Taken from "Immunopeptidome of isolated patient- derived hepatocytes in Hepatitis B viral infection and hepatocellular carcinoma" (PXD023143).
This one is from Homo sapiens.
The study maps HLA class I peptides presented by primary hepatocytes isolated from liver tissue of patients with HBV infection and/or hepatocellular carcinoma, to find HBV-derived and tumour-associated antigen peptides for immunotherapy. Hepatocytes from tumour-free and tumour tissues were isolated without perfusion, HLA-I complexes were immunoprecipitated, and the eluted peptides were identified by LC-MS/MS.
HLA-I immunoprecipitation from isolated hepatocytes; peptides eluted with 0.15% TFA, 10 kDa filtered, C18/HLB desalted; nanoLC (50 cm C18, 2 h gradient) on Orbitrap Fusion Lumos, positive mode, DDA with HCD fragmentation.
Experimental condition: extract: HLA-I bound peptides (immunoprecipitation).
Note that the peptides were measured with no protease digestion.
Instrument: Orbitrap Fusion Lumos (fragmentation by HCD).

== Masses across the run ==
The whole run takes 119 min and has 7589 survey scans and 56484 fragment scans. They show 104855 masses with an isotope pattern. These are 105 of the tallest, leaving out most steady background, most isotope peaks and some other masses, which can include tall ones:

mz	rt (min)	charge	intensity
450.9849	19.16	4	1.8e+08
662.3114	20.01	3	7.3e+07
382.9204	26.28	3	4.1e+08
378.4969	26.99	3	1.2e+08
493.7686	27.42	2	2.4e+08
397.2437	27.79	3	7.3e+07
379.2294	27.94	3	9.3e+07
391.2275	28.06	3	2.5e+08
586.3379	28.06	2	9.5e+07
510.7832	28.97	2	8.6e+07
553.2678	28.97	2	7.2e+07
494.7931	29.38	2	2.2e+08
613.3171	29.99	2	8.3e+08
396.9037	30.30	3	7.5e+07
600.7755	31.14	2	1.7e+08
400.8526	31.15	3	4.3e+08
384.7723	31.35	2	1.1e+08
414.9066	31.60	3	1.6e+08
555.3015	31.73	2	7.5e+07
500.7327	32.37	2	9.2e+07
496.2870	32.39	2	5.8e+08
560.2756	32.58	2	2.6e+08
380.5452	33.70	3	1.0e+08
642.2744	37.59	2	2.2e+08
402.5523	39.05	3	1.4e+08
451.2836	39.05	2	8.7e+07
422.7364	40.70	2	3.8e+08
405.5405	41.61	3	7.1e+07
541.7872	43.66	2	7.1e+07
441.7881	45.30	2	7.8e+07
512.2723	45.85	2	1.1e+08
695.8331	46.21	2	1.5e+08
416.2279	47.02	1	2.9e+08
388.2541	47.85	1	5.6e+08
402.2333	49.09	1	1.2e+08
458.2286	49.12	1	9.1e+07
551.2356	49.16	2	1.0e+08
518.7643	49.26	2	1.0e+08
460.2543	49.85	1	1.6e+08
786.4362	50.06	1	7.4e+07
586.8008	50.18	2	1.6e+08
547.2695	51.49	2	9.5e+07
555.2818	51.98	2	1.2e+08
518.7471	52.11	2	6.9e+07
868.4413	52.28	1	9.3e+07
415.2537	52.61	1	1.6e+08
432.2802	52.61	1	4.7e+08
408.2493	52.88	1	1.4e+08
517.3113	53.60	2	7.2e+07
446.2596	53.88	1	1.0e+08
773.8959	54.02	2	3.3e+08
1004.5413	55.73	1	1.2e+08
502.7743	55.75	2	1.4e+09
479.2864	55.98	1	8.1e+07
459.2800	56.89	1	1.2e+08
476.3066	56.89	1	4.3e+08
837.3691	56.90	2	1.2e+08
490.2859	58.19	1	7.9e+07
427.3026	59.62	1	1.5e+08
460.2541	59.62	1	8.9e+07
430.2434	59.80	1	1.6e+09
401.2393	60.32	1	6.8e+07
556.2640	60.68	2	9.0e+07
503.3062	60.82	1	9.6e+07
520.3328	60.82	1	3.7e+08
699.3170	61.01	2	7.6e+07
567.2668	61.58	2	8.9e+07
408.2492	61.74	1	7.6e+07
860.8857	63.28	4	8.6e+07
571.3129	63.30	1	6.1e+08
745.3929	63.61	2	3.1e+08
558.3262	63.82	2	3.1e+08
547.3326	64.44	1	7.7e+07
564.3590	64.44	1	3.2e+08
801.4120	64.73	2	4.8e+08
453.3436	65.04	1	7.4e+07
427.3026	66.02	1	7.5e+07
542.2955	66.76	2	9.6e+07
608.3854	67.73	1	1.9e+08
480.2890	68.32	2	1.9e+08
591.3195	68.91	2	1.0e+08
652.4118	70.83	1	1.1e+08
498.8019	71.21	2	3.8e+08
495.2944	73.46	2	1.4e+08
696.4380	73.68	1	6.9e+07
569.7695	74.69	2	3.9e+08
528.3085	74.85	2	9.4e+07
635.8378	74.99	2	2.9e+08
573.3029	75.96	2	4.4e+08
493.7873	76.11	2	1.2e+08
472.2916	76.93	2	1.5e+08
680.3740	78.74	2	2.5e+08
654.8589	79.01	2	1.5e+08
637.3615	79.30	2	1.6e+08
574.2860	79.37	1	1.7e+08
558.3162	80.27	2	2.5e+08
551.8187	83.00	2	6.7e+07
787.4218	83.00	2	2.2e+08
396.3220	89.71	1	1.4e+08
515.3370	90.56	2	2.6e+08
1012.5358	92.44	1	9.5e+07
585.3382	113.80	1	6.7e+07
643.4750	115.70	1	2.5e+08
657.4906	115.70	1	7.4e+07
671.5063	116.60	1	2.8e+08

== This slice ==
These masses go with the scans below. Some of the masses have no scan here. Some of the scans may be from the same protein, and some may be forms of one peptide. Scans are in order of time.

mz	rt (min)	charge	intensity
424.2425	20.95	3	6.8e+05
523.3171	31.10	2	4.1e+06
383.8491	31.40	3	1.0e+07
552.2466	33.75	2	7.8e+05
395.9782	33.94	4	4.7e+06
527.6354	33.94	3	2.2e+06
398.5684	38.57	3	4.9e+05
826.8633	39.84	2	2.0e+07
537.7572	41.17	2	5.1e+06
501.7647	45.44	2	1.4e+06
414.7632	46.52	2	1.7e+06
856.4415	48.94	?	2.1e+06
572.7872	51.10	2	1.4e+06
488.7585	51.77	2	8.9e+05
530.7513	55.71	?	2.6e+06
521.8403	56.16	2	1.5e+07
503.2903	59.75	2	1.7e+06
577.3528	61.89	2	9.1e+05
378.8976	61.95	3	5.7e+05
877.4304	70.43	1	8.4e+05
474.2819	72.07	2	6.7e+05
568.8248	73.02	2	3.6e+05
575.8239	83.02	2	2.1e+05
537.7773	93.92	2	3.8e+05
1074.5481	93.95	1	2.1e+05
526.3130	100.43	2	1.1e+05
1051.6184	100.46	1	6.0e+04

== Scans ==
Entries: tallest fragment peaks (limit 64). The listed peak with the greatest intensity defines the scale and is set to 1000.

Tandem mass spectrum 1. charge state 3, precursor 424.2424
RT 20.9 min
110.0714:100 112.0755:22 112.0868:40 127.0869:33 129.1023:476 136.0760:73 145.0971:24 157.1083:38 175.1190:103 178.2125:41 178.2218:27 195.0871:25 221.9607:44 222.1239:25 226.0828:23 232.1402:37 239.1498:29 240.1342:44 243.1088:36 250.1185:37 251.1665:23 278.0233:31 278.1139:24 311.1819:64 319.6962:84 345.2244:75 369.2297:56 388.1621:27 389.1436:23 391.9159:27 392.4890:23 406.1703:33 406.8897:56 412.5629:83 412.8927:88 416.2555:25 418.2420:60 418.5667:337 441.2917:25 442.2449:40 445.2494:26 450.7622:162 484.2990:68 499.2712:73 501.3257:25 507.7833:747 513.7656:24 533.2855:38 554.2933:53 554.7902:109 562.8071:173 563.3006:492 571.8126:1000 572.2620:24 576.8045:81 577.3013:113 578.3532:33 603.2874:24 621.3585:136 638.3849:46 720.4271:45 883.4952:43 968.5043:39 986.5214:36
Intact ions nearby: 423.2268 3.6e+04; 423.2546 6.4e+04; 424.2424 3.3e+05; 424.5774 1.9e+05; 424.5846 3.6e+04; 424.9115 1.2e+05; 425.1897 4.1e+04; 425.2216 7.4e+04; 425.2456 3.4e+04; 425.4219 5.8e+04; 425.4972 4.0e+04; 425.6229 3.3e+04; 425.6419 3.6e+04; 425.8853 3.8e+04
Best hit: KQNYVHRIGR [0.99]
From: ATP-dependent RNA helicase DDX1 (DDX1, Q92499)
Annotation:
175.1190 y1
232.1402 y2
345.2244 y3
501.3257 y4
251.1665 y4 2+
638.3849 y5
319.6962 y5 2+
369.2297 y6 2+
450.7622 y7 2+
507.7833 y8 2+
571.8126 y9 2+
157.1083 y1-H2O
484.2990 y4-NH3
621.3585 y5-NH3
311.1819 y5-NH3 2+
720.4271 y6-NH3
883.4952 y7-NH3
442.2449 y7-NH3 2+
499.2712 y8-NH3 2+
563.3006 y9-NH3 2+
239.1498 b2-H2O
240.1342 b2-NH3
418.2420 p-H2O 3+
418.5667 p-NH3 3+
243.1088 internal QN
250.1185 internal NY-CO
278.1139 internal NY
406.1703 internal QNY
110.0714 imm(H)
112.0868 imm(R-NH3)
136.0760 imm(Y)

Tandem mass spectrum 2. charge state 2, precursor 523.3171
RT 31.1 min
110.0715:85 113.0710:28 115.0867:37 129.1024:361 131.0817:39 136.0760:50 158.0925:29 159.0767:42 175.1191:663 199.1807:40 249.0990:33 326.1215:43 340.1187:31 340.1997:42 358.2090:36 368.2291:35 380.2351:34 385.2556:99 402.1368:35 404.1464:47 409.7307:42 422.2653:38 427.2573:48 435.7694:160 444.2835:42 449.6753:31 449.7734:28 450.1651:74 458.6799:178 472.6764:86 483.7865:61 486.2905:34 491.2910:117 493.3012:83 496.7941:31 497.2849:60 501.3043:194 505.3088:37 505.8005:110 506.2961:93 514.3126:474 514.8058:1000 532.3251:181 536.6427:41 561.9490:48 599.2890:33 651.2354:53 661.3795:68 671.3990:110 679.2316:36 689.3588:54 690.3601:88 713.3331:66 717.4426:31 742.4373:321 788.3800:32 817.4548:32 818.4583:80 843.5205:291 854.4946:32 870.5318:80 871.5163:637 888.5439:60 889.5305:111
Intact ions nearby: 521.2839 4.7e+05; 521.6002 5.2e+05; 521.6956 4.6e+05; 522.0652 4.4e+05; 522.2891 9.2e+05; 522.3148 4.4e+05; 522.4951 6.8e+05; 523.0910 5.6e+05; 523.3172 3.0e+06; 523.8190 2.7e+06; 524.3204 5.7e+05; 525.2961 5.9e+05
Best hit: GTKARFPLR [0.99]
From: Protein-glutamine gamma-glutamyltransferase 2 (TGM2, P21980)
Annotation:
175.1191 y1
385.2556 y3
532.3251 y4
380.2351 y6 2+
444.2835 y7 2+
159.0767 b2
358.2090 b4
514.3126 b5
661.3795 b6
871.5163 b8
158.0925 y1-NH3
368.2291 y3-NH3
671.3990 y5-NH3
742.4373 y6-NH3
870.5318 y7-NH3
435.7694 y7-NH3 2+
486.2905 y8-NH3 2+
340.1997 b4-H2O
497.2849 b5-NH3
854.4946 b8-NH3
427.2573 b8-H2O 2+
131.0817 a2
843.5205 a8
514.8058 p-NH3 2+

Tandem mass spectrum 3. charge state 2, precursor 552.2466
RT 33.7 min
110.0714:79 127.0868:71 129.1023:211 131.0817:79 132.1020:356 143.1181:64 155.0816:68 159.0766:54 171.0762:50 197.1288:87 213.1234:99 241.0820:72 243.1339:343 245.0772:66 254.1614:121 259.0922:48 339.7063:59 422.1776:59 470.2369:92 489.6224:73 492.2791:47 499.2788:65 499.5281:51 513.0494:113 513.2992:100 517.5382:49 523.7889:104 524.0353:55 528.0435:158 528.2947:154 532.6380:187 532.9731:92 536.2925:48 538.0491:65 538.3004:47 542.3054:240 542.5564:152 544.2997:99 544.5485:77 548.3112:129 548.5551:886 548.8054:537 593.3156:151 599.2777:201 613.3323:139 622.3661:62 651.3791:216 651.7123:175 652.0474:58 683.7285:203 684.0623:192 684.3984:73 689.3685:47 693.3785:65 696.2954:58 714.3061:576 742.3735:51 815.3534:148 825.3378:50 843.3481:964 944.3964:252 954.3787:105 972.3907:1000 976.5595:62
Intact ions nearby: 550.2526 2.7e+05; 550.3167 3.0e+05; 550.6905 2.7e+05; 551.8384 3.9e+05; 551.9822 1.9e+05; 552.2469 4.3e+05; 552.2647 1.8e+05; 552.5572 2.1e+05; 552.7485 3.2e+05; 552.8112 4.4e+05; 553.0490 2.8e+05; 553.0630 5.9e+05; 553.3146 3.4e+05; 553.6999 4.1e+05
Best hit: RPSEEDEEL [0.99]
From: A disintegrin and metalloproteinase with thrombospondin motifs 1 (ADAMTS1, Q9UHI8)
Annotation:
132.1020 y1
254.1614 b2
470.2369 b4
599.2777 b5
714.3061 b6
843.3481 b7
422.1776 b7 2+
972.3907 b8
243.1339 y2-H2O
696.2954 b6-H2O
825.3378 b7-H2O
954.3787 b8-H2O
815.3534 a7
944.3964 a8

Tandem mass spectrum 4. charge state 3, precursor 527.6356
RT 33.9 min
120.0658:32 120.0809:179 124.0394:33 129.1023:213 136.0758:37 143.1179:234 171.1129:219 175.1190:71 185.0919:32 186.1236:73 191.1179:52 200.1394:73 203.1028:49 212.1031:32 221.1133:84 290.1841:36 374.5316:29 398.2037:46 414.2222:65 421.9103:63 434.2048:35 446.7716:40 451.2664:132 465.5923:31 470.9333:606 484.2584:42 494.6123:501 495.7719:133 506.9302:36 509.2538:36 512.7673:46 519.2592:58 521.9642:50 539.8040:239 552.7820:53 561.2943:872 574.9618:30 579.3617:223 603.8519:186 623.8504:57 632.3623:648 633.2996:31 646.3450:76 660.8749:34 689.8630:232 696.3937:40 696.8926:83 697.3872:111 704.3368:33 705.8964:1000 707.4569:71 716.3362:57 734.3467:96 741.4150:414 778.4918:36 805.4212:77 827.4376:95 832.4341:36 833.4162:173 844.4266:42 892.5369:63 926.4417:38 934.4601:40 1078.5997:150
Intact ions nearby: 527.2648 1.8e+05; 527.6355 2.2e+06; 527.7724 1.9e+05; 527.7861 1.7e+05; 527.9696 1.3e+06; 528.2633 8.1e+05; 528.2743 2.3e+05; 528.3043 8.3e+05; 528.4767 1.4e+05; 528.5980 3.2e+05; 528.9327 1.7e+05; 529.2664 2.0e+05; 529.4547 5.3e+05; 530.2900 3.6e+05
Best hit: VAFGKGENAKKYLR [0.99]
From: Microsomal glutathione S-transferase 1 (MGST1, P10620)
Annotation:
175.1190 y1
451.2664 y3
579.3617 y4
290.1841 y4 2+
707.4569 y5
778.4918 y6
892.5369 y7
446.7716 y7 2+
1078.5997 y9
539.8040 y9 2+
603.8519 y10 2+
632.3623 y11 2+
421.9103 y11 3+
705.8964 y12 2+
470.9333 y12 3+
741.4150 y13 2+
494.6123 y13 3+
171.1129 b2
623.8504 y11-NH3 2+
696.8926 y12-H2O 2+
697.3872 y12-NH3 2+
143.1179 a2
521.9642 p-NH3 3+
186.1236 internal GK
200.1394 internal AK
120.0809 imm(F)
136.0758 imm(Y)

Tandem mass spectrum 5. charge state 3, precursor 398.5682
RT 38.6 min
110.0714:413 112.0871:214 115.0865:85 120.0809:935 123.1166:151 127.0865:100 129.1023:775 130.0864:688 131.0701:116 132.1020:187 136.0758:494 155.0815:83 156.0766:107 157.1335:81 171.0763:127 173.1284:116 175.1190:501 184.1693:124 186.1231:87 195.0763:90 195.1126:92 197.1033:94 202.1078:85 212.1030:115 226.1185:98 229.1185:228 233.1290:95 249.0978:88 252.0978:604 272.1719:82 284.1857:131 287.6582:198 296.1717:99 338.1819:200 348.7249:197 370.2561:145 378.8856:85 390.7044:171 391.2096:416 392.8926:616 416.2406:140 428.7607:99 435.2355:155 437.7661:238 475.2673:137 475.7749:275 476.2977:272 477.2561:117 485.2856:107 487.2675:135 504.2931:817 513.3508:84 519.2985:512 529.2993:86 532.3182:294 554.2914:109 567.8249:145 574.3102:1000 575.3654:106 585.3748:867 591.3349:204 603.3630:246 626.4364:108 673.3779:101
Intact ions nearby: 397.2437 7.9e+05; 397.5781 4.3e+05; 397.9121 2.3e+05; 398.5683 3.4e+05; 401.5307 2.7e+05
Best hit: RYALVPRYR [0.99]
From: Malonyl-CoA decarboxylase, mitochondrial (MLYCD, O95822)
Annotation:
175.1190 y1
338.1819 y2
591.3349 y4
296.1717 y4 2+
437.7661 y7 2+
519.2985 y8 2+
391.2096 b3
504.2931 b4
603.3630 b5
428.7607 b7 2+
477.2561 y3-NH3
574.3102 y4-NH3
287.6582 y4-NH3 2+
673.3779 y5-NH3
487.2675 b4-NH3
476.2977 a4
575.3654 a5
392.8926 p-NH3 3+
112.0871 imm(R-NH3)
136.0758 imm(Y)

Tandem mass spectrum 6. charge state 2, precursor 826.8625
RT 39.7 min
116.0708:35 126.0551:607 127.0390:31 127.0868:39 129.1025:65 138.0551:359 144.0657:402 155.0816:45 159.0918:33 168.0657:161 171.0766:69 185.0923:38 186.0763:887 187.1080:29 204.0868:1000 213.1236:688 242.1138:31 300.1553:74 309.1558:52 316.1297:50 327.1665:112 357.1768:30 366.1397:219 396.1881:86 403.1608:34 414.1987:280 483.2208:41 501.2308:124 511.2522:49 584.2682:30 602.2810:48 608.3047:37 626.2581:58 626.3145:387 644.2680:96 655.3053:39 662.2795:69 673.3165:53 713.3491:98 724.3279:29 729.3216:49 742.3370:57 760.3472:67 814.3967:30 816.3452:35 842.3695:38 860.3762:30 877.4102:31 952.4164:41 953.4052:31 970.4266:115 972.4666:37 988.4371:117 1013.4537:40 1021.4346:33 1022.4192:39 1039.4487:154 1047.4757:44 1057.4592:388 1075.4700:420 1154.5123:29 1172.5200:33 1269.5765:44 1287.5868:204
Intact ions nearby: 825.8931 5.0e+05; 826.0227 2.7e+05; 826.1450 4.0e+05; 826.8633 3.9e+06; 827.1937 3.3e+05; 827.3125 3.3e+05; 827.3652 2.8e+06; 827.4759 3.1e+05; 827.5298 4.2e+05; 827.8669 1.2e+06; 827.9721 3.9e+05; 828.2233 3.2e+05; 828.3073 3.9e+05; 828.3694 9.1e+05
Best hit: GELNPSNTDSSHSNPP [0.45]; or another sequence or form [0.55]
From: Vitamin K-dependent gamma-carboxylase (GGCX, P38435), if the peptide is right
Annotation:
116.0708 y1
213.1236 y2
327.1665 y3
300.1553 b3
414.1987 b4
511.2522 b5
309.1558 y3-H2O
396.1881 b4-H2O

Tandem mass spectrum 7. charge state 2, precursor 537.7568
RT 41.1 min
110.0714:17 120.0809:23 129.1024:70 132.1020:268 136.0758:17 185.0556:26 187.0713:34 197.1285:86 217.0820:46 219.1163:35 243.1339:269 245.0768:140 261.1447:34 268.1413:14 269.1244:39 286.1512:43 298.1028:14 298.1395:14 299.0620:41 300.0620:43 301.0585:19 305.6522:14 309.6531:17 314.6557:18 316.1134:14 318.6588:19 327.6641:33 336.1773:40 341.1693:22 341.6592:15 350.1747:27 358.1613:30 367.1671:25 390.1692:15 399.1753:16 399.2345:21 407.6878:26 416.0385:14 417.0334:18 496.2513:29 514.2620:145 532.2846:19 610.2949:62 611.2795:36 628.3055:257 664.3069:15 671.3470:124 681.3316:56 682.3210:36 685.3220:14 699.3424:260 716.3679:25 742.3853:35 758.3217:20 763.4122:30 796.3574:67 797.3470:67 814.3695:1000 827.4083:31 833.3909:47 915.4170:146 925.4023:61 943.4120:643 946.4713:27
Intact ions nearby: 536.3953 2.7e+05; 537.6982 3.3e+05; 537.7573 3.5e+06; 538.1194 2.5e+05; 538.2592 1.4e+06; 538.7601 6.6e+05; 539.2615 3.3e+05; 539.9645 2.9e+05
Best hit: ERIDNADEL [0.99]
From: AP-1 complex subunit beta-1 (AP1B1, Q10567) (or a close relative)
Annotation:
132.1020 y1
261.1447 y2
286.1512 b2
399.2345 b3
514.2620 b4
628.3055 b5
314.6557 b5 2+
699.3424 b6
350.1747 b6 2+
814.3695 b7
407.6878 b7 2+
943.4120 b8
243.1339 y2-H2O
358.1613 y3-H2O
268.1413 b2-H2O
269.1244 b2-NH3
496.2513 b4-H2O
610.2949 b5-H2O
611.2795 b5-NH3
305.6522 b5-H2O 2+
681.3316 b6-H2O
682.3210 b6-NH3
341.1693 b6-H2O 2+
341.6592 b6-NH3 2+
796.3574 b7-H2O
797.3470 b7-NH3
399.1753 b7-NH3 2+
925.4023 b8-H2O
671.3470 a6
915.4170 a8
187.0713 internal AD
217.0820 internal DE-CO
245.0768 internal DE
298.1028 internal ADE-H2O
316.1134 internal ADE

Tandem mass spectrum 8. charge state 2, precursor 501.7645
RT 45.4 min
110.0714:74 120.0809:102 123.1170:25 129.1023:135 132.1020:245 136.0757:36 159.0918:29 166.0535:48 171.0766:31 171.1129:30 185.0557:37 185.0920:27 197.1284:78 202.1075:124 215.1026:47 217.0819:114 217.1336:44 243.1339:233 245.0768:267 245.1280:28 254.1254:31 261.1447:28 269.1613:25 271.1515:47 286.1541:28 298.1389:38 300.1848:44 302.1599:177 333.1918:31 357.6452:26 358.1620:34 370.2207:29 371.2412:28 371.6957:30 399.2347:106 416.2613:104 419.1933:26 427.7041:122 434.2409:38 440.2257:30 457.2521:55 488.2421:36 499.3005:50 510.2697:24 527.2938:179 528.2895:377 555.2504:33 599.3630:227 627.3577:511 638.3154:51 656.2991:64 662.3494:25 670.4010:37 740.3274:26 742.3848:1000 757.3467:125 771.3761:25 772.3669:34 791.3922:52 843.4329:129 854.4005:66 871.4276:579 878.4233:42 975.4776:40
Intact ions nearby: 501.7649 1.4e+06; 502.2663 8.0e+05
Best hit: NRVSAVDEL [0.99]
From: E3 ubiquitin-protein ligase SHPRH (SHPRH, Q149N8)
Annotation:
132.1020 y1
261.1447 y2
271.1515 b2
370.2207 b3
457.2521 b4
528.2895 b5
627.3577 b6
742.3848 b7
371.6957 b7 2+
871.4276 b8
243.1339 y2-H2O
358.1620 y3-H2O
254.1254 b2-NH3
440.2257 b4-NH3
854.4005 b8-NH3
427.7041 b8-NH3 2+
599.3630 a6
843.4329 a8
171.1129 internal AV
215.1026 internal VD
217.0819 internal DE-CO
245.0768 internal DE

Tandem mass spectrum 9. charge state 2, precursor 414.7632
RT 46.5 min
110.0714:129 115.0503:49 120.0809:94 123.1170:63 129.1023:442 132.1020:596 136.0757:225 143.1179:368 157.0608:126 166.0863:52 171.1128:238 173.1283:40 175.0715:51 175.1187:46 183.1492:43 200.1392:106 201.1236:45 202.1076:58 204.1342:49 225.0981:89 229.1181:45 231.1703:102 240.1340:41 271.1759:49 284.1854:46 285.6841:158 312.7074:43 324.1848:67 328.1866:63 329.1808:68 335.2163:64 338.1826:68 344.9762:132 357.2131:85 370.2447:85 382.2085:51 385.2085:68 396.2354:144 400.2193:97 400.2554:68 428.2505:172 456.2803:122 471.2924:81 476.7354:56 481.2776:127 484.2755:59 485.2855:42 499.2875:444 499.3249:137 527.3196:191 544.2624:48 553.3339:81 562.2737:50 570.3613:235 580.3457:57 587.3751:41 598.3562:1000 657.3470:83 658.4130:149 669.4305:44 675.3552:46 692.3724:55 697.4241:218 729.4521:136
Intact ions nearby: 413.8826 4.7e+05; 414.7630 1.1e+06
Best hit: VAAKEVVL [0.99]
From: AP-1 complex subunit beta-1 (AP1B1, Q10567)
Annotation:
132.1020 y1
231.1703 y2
587.3751 y5
658.4130 y6
729.4521 y7
171.1128 b2
370.2447 b4
499.2875 b5
598.3562 b6
697.4241 b7
481.2776 b5-H2O
580.3457 b6-H2O
143.1179 a2
471.2924 a5
570.3613 a6
669.4305 a7
200.1392 internal AK
201.1236 internal EV-CO
229.1181 internal EV
271.1759 internal AAK
328.1866 internal EVV
329.1808 internal AKE
357.2131 internal KEV
400.2193 internal AAKE
428.2505 internal AKEV
456.2803 internal KEVV

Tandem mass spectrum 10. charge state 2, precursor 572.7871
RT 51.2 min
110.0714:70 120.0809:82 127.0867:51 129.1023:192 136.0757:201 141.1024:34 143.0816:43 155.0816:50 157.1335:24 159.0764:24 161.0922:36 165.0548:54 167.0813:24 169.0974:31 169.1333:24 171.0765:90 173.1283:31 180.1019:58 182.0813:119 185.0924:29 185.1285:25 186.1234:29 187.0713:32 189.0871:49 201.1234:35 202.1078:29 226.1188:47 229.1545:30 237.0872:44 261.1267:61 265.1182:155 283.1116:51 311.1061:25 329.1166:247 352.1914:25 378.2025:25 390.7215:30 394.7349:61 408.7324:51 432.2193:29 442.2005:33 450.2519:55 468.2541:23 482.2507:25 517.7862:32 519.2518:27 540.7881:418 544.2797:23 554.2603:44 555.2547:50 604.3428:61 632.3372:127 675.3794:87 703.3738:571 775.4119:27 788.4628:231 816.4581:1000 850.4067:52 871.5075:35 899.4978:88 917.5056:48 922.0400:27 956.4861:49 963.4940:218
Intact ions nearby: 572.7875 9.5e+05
Best hit: STSRSLALM(+15.99)Y [0.99]
From: Synaptosomal-associated protein 29 (SNAP29, O95721)
Annotation:
182.0813 y1
329.1166 y2
442.2005 y3
956.4861 y8
189.0871 b2
432.2193 b4
519.2518 b5
632.3372 b6
703.3738 b7
352.1914 b7 2+
816.4581 b8
408.7324 b8 2+
963.4940 b9
482.2507 b9 2+
265.1182 y2-CH4SO
311.1061 y2-H2O
378.2025 y3-CH4SO
171.0765 b2-H2O
899.4978 b9-CH4SO
161.0922 a2
604.3428 a6
675.3794 a7
788.4628 a8
540.7881 p-CH4SO 2+
157.1335 internal LA-CO
173.1283 internal SL-CO
185.1285 internal LA
201.1234 internal SL
261.1267 internal LM(+15.99)
136.0757 imm(Y)

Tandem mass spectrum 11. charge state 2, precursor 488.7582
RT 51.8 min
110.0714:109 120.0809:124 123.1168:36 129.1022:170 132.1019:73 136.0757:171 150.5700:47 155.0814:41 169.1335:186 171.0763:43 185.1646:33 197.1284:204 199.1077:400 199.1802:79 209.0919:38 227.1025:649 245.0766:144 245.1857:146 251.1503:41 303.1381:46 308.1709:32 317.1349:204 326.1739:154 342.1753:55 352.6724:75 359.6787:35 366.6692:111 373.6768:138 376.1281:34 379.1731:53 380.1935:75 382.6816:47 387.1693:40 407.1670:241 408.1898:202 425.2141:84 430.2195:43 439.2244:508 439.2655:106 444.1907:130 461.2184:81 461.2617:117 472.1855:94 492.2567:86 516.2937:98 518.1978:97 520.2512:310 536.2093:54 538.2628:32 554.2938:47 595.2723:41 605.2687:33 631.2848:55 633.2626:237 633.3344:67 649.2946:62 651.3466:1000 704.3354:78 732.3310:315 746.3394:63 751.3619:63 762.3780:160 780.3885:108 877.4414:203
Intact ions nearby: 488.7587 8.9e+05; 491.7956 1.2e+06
Best hit: VPEPDGHII [0.99]
From: Phospholipid-transporting ATPase VD (ATP10D, Q9P241)
Annotation:
132.1019 y1
245.1857 y2
439.2655 y4
554.2938 y5
651.3466 y6
780.3885 y7
877.4414 y8
439.2244 y8 2+
197.1284 b2
326.1739 b3
595.2723 b6
732.3310 b7
366.6692 b7 2+
633.3344 y6-H2O
762.3780 y7-H2O
430.2195 y8-H2O 2+
169.1335 a2
704.3354 a7
199.1077 internal PE-CO
209.0919 internal PE-H2O
227.1025 internal PE
251.1503 internal HI
308.1709 internal GHI
407.1670 internal PDGH
520.2512 internal PDGHI
633.2626 internal PEPDGH
110.0714 imm(H)

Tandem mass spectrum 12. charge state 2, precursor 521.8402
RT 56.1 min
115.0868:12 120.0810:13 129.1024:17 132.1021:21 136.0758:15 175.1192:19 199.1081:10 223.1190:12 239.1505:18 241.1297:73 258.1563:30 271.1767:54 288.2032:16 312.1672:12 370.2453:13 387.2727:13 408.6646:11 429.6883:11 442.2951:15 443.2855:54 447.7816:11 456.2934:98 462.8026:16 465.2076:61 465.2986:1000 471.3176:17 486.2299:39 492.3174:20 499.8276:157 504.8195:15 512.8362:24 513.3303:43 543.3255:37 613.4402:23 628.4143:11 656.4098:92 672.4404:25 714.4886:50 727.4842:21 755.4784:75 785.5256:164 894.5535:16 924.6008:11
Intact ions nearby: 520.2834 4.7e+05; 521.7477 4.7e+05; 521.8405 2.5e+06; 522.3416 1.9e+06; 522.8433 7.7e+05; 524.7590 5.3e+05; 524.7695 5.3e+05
Best hit: TRATILVRL [0.99]
From: Nitric oxide synthase 3 (NOS3, P29474)
Annotation:
132.1021 y1
288.2032 y2
387.2727 y3
613.4402 y5
714.4886 y6
785.5256 y7
471.3176 y8 2+
258.1563 b2
543.3255 b5
656.4098 b6
755.4784 b7
456.2934 b8 2+
271.1767 y2-NH3
370.2453 y3-NH3
924.6008 y8-NH3
462.8026 y8-NH3 2+
241.1297 b2-NH3
312.1672 b3-NH3
894.5535 b8-NH3
447.7816 b8-NH3 2+
628.4143 a6
727.4842 a7
512.8362 p-H2O 2+
513.3303 p-NH3 2+

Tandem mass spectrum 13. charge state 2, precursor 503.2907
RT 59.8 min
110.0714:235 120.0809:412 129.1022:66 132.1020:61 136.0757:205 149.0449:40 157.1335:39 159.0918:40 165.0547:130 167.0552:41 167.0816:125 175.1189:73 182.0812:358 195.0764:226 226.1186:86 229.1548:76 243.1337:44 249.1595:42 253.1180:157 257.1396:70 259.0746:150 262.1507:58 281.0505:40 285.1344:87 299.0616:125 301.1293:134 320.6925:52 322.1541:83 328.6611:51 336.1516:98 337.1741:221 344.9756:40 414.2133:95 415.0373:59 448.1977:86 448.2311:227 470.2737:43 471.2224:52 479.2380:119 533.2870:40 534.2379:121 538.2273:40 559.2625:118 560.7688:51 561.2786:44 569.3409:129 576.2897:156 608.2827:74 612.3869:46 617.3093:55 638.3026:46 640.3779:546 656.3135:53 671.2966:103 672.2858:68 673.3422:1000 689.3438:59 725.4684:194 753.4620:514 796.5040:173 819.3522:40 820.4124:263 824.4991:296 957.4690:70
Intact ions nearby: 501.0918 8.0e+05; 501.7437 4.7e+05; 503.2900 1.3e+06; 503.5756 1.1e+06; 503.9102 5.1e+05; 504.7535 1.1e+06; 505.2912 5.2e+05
Best hit: RLAEVALAY [0.90]
From: Delta-aminolevulinic acid dehydratase (ALAD, P13716)
Annotation:
182.0812 y1
253.1180 y2
470.2737 b4
569.3409 b5
640.3779 b6
320.6925 b6 2+
753.4620 b7
824.4991 b8
612.3869 a6
725.4684 a7
796.5040 a8
136.0757 imm(Y)

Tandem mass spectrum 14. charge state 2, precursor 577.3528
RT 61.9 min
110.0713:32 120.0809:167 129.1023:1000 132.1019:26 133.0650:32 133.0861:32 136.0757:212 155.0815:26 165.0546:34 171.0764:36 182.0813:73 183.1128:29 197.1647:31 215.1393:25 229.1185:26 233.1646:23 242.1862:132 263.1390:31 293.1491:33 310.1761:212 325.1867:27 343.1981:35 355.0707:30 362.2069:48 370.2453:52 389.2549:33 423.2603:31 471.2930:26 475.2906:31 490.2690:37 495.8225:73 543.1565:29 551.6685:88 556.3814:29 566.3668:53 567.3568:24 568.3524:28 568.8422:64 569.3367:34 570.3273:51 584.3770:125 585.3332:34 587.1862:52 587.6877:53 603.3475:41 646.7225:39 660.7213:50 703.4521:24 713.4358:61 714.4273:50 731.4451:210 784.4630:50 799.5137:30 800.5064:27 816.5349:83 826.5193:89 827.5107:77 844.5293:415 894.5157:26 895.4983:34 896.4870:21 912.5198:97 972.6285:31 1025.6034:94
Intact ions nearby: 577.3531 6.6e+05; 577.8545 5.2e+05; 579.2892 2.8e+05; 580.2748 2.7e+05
Best hit: KLQTIFLKY [0.99]
From: Dysferlin (DYSF, O75923)
Annotation:
182.0813 y1
310.1761 y2
423.2603 y3
570.3273 y4
784.4630 y6
912.5198 y7
1025.6034 y8
242.1862 b2
370.2453 b3
471.2930 b4
584.3770 b5
731.4451 b6
844.5293 b7
972.6285 b8
293.1491 y2-NH3
894.5157 y7-H2O
895.4983 y7-NH3
566.3668 b5-H2O
713.4358 b6-H2O
826.5193 b7-H2O
827.5107 b7-NH3
556.3814 a5
703.4521 a6
816.5349 a7
568.3524 p-H2O 2+
568.8422 p-NH3 2+
215.1393 internal TI
325.1867 internal LQT-H2O
343.1981 internal LQT
362.2069 internal TIF
389.2549 internal FLK
475.2906 internal TIFL
490.2690 internal QTIF
120.0809 imm(F)
136.0757 imm(Y)

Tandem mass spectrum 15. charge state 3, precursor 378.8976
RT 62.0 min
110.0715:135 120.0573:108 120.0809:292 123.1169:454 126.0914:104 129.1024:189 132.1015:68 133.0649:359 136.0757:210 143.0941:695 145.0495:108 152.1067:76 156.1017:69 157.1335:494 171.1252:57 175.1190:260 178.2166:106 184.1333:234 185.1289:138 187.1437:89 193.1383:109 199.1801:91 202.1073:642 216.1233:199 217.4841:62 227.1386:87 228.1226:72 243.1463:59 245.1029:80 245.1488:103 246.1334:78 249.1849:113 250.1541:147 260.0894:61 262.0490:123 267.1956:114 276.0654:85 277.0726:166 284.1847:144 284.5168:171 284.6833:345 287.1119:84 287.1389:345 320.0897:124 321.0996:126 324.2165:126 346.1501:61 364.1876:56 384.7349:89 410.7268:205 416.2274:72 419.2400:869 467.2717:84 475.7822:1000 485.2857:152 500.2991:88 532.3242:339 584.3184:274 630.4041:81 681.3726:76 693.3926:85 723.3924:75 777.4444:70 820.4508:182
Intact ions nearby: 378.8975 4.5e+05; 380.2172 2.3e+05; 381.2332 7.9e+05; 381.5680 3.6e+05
Best hit: ALLPRFVYR [0.99]
From: Phospholipid-transporting ATPase VD (ATP10D, Q9P241)
Annotation:
175.1190 y1
584.3184 y4
419.2400 y6 2+
475.7822 y7 2+
532.3242 y8 2+
185.1289 b2
723.3924 y5-NH3
820.4508 y6-NH3
410.7268 y6-NH3 2+
467.2717 y7-NH3 2+
157.1335 a2
500.2991 internal PRFV
120.0809 imm(F)
136.0757 imm(Y)

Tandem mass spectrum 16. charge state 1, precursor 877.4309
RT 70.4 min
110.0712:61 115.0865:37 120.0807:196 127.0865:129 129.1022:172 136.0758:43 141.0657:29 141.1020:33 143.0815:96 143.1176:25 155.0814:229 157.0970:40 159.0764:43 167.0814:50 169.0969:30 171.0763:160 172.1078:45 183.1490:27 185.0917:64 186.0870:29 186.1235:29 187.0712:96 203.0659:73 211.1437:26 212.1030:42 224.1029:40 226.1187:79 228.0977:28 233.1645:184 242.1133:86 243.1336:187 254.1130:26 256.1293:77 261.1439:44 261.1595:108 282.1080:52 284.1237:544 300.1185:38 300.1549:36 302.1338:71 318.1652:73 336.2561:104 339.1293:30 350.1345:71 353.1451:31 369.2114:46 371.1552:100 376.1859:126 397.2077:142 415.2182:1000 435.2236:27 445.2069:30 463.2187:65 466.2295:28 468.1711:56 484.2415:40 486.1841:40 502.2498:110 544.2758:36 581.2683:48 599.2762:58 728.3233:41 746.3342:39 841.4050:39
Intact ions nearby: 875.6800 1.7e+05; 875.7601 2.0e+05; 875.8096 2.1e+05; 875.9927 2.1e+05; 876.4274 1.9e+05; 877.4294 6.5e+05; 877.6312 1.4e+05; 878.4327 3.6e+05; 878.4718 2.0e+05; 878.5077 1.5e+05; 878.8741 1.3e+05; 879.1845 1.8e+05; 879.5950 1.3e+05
Best hit: LFDSPGEL [0.99]
From: Dysferlin (DYSF, O75923)
Annotation:
261.1439 y2
318.1652 y3
415.2182 y4
502.2498 y5
261.1595 b2
376.1859 b3
463.2187 b4
746.3342 b7
243.1336 y2-H2O
300.1549 y3-H2O
397.2077 y4-H2O
484.2415 y5-H2O
445.2069 b4-H2O
599.2762 b6-H2O
728.3233 b7-H2O
233.1645 a2
435.2236 a4
224.1029 internal SPG-H2O
242.1133 internal SPG
282.1080 internal DSP-H2O
284.1237 internal PGE
300.1185 internal DSP
350.1345 internal FDS
371.1552 internal SPGE
120.0807 imm(F)

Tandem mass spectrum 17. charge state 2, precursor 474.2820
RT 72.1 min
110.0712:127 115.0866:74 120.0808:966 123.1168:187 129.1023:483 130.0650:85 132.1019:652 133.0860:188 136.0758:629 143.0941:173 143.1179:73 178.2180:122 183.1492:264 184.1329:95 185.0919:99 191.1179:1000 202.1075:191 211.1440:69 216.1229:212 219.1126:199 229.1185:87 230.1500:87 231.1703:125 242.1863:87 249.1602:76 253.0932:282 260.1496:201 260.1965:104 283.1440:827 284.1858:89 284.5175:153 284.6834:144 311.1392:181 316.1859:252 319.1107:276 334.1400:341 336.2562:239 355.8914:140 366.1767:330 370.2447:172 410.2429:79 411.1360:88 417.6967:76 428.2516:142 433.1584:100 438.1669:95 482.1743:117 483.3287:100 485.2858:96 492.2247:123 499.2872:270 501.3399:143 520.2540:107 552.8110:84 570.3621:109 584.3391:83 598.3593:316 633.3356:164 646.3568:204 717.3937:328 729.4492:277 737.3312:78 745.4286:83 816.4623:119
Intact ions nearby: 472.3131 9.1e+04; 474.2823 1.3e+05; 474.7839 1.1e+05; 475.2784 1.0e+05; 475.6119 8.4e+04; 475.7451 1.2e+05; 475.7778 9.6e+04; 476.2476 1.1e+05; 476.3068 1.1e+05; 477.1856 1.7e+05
Best hit: AFDLKAAVL [0.99]
From: Delta-aminolevulinic acid dehydratase (ALAD, P13716)
Annotation:
132.1019 y1
231.1703 y2
501.3399 y5
729.4492 y7
219.1126 b2
334.1400 b3
646.3568 b6
717.3937 b7
816.4623 b8
191.1179 a2
370.2447 internal KAAV
428.2516 internal DLKA
120.0808 imm(F)

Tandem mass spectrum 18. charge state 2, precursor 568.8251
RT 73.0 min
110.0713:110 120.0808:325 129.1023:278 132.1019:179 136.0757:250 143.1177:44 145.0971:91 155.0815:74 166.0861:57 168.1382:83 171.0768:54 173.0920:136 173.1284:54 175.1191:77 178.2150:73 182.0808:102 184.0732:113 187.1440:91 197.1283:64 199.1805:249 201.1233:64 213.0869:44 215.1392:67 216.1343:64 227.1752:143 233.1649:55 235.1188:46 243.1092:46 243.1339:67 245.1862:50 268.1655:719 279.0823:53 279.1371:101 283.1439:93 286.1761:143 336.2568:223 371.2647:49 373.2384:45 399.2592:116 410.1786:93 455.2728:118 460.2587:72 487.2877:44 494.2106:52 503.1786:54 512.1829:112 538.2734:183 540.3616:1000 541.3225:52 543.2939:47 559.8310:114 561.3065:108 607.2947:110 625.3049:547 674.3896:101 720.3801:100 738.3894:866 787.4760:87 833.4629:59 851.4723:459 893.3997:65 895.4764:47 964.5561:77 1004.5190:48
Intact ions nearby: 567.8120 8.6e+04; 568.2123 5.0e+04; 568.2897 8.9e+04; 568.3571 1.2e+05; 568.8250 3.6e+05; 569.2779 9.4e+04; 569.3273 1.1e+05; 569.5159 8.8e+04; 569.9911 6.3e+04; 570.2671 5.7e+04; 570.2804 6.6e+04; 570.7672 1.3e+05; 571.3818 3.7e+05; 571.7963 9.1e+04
Best hit: ATIILSKMM(+15.99)L [0.90]; or ATIILSKM(+15.99)ML [0.10]
From: Microsomal glutathione S-transferase 1 (MGST1, P10620)
Annotation (best match):
132.1019 y1
279.1371 y2
410.1786 y3
538.2734 y4
625.3049 y5
738.3894 y6
851.4723 y7
964.5561 y8
173.0920 b2
286.1761 b3
399.2592 b4
215.1392 y2-CH4SO
561.3065 y5-CH4SO
607.2947 y5-H2O
674.3896 y6-CH4SO
720.3801 y6-H2O
787.4760 y7-CH4SO
833.4629 y7-H2O
155.0815 b2-H2O
268.1655 b3-H2O
145.0971 a2
371.2647 a4
173.1284 internal LS-CO
199.1805 internal II-CO
201.1233 internal LS
216.1343 internal SK
227.1752 internal II
279.0823 internal MM(+15.99)
460.2587 internal LSKM
494.2106 internal SKMM(+15.99)

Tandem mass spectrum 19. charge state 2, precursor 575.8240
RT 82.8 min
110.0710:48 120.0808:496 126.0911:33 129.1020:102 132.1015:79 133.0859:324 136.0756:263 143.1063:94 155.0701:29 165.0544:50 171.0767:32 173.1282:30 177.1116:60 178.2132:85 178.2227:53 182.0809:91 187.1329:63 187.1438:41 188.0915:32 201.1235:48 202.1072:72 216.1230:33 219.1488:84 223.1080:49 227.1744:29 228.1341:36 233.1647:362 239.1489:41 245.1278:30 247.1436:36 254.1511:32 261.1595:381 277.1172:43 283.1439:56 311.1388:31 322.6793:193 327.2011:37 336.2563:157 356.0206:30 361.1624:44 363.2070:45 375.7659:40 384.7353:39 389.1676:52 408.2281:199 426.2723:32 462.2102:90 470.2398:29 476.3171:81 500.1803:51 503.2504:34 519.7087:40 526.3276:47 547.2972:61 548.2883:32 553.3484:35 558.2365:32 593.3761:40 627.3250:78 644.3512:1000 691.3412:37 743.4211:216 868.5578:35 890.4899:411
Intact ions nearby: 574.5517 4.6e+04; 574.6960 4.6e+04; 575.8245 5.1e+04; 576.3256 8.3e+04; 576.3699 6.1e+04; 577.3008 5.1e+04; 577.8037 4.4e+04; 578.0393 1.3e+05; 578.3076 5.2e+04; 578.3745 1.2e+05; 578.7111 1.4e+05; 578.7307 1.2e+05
Best hit: FLFVPPQFR [0.99]
From: Mpv17-like protein 2 (MPV17L2, Q567V2)
Annotation:
547.2972 y4
644.3512 y5
322.6793 y5 2+
743.4211 y6
890.4899 y7
261.1595 b2
408.2281 b3
627.3250 y5-NH3
233.1647 a2
219.1488 internal FV-CO
247.1436 internal FV
470.2398 internal PPQF
120.0808 imm(F)

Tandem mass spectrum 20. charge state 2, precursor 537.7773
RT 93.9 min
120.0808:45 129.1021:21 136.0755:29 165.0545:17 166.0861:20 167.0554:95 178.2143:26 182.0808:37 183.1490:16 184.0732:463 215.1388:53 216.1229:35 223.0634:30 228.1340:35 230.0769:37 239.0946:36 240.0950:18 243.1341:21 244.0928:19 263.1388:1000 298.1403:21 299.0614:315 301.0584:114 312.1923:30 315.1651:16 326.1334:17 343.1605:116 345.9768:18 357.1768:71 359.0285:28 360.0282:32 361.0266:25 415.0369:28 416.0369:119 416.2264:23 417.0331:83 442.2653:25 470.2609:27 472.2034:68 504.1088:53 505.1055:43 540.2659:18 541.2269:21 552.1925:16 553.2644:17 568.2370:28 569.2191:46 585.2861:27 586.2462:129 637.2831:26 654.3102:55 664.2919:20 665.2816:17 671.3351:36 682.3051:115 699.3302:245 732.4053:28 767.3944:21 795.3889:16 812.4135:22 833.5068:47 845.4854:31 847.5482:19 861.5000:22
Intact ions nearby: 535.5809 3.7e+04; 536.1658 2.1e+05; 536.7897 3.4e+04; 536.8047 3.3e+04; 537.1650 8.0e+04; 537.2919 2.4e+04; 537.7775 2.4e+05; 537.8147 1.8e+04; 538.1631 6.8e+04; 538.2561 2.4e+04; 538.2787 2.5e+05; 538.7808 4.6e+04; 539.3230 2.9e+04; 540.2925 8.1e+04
Best hit: NDLENIIPF [0.99]
From: Microsomal glutathione S-transferase 1 (MGST1, P10620)
Annotation:
166.0861 y1
263.1388 y2
230.0769 b2
343.1605 b3
472.2034 b4
586.2462 b5
699.3302 b6
812.4135 b7
326.1334 b3-NH3
568.2370 b5-H2O
569.2191 b5-NH3
682.3051 b6-NH3
795.3889 b7-NH3
315.1651 a3
671.3351 a6
215.1388 internal LE-CO
228.1340 internal NI
243.1341 internal LE
244.0928 internal EN
357.1768 internal LEN
470.2609 internal LENI
120.0808 imm(F)

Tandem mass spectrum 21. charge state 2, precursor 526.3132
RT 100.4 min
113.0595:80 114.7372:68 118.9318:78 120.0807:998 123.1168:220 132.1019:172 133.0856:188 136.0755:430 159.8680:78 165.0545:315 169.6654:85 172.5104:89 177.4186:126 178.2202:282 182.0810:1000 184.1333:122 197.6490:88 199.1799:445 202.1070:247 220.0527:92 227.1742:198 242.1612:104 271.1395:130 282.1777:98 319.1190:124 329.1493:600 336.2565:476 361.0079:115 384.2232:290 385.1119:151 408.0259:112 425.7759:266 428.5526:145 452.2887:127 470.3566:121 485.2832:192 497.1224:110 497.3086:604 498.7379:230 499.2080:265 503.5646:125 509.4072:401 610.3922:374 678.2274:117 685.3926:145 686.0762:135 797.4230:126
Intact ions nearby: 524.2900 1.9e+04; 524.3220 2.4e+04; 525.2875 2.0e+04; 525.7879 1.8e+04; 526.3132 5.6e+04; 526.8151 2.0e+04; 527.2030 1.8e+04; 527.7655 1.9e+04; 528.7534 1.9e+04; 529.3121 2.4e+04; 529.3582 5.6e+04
Best hit: LIAAQLLFY [0.90]
From: Mannose-P-dolichol utilization defect 1 protein (MPDU1, O75352)
Annotation:
182.0810 y1
329.1493 y2
227.1742 b2
497.3086 b5
610.3922 b6
199.1799 a2
271.1395 internal AAQ
384.2232 internal IAAQ
120.0807 imm(F)
136.0755 imm(Y)

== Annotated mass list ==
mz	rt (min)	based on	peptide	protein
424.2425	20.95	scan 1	KQNYVHRIGR	DDX1
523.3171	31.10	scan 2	GTKARFPLR	TGM2
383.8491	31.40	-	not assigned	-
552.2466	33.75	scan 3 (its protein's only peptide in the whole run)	RPSEEDEEL	ADAMTS1 (rests on one peptide)
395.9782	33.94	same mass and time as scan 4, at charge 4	VAFGKGENAKKYLR	MGST1
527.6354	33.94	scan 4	VAFGKGENAKKYLR	MGST1
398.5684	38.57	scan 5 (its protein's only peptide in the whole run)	RYALVPRYR	MLYCD (rests on one peptide)
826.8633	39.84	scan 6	GELNPSNTDSSHSNPP (only a guess)	GGCX, if the peptide is right
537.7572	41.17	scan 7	ERIDNADEL	AP1B1 (or a close relative)
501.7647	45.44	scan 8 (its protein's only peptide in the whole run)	NRVSAVDEL	SHPRH (rests on one peptide)
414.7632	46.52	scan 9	VAAKEVVL	AP1B1
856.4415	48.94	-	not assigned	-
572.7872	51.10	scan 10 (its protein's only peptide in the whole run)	STSRSLALM(+15.99)Y	SNAP29 (rests on one peptide)
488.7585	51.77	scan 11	VPEPDGHII	ATP10D
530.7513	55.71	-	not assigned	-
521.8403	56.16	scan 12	TRATILVRL	NOS3
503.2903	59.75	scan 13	RLAEVALAY	ALAD
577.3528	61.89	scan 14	KLQTIFLKY	DYSF
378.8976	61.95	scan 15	ALLPRFVYR	ATP10D
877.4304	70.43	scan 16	LFDSPGEL	DYSF
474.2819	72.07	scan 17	AFDLKAAVL	ALAD
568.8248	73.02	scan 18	ATIILSKMM(+15.99)L (site uncertain)	MGST1
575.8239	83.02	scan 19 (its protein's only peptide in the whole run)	FLFVPPQFR	MPV17L2 (rests on one peptide)
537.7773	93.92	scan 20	NDLENIIPF	MGST1
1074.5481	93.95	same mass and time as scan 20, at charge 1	NDLENIIPF	MGST1
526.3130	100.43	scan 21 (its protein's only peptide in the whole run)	LIAAQLLFY	MPDU1 (rests on one peptide)
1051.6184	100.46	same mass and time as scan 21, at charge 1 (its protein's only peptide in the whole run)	LIAAQLLFY	MPDU1 (rests on one peptide)

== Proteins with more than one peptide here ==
- Scans 4, 18 and 20: 3 peptides of Microsomal glutathione S-transferase 1 (MGST1, P10620). These scans cover residues 20-29, 51-64 and 78-86 of its 155 residues.
- Scans 7 and 9: 2 peptides of AP-1 complex subunit beta-1 (AP1B1, Q10567). These scans cover residues 457-465 and 535-542 of its 949 residues. 1 of the peptides could also come from a close relative.
- Scans 11 and 15: 2 peptides of Phospholipid-transporting ATPase VD (ATP10D, Q9P241). These scans cover residues 355-363 and 1310-1318 of its 1426 residues.
- Scans 13 and 17: 2 peptides of Delta-aminolevulinic acid dehydratase (ALAD, P13716). These scans cover residues 149-157 and 293-301 of its 330 residues.
- Scans 14 and 16: 2 peptides of Dysferlin (DYSF, O75923). These scans cover residues 270-277 and 830-838 of its 2080 residues.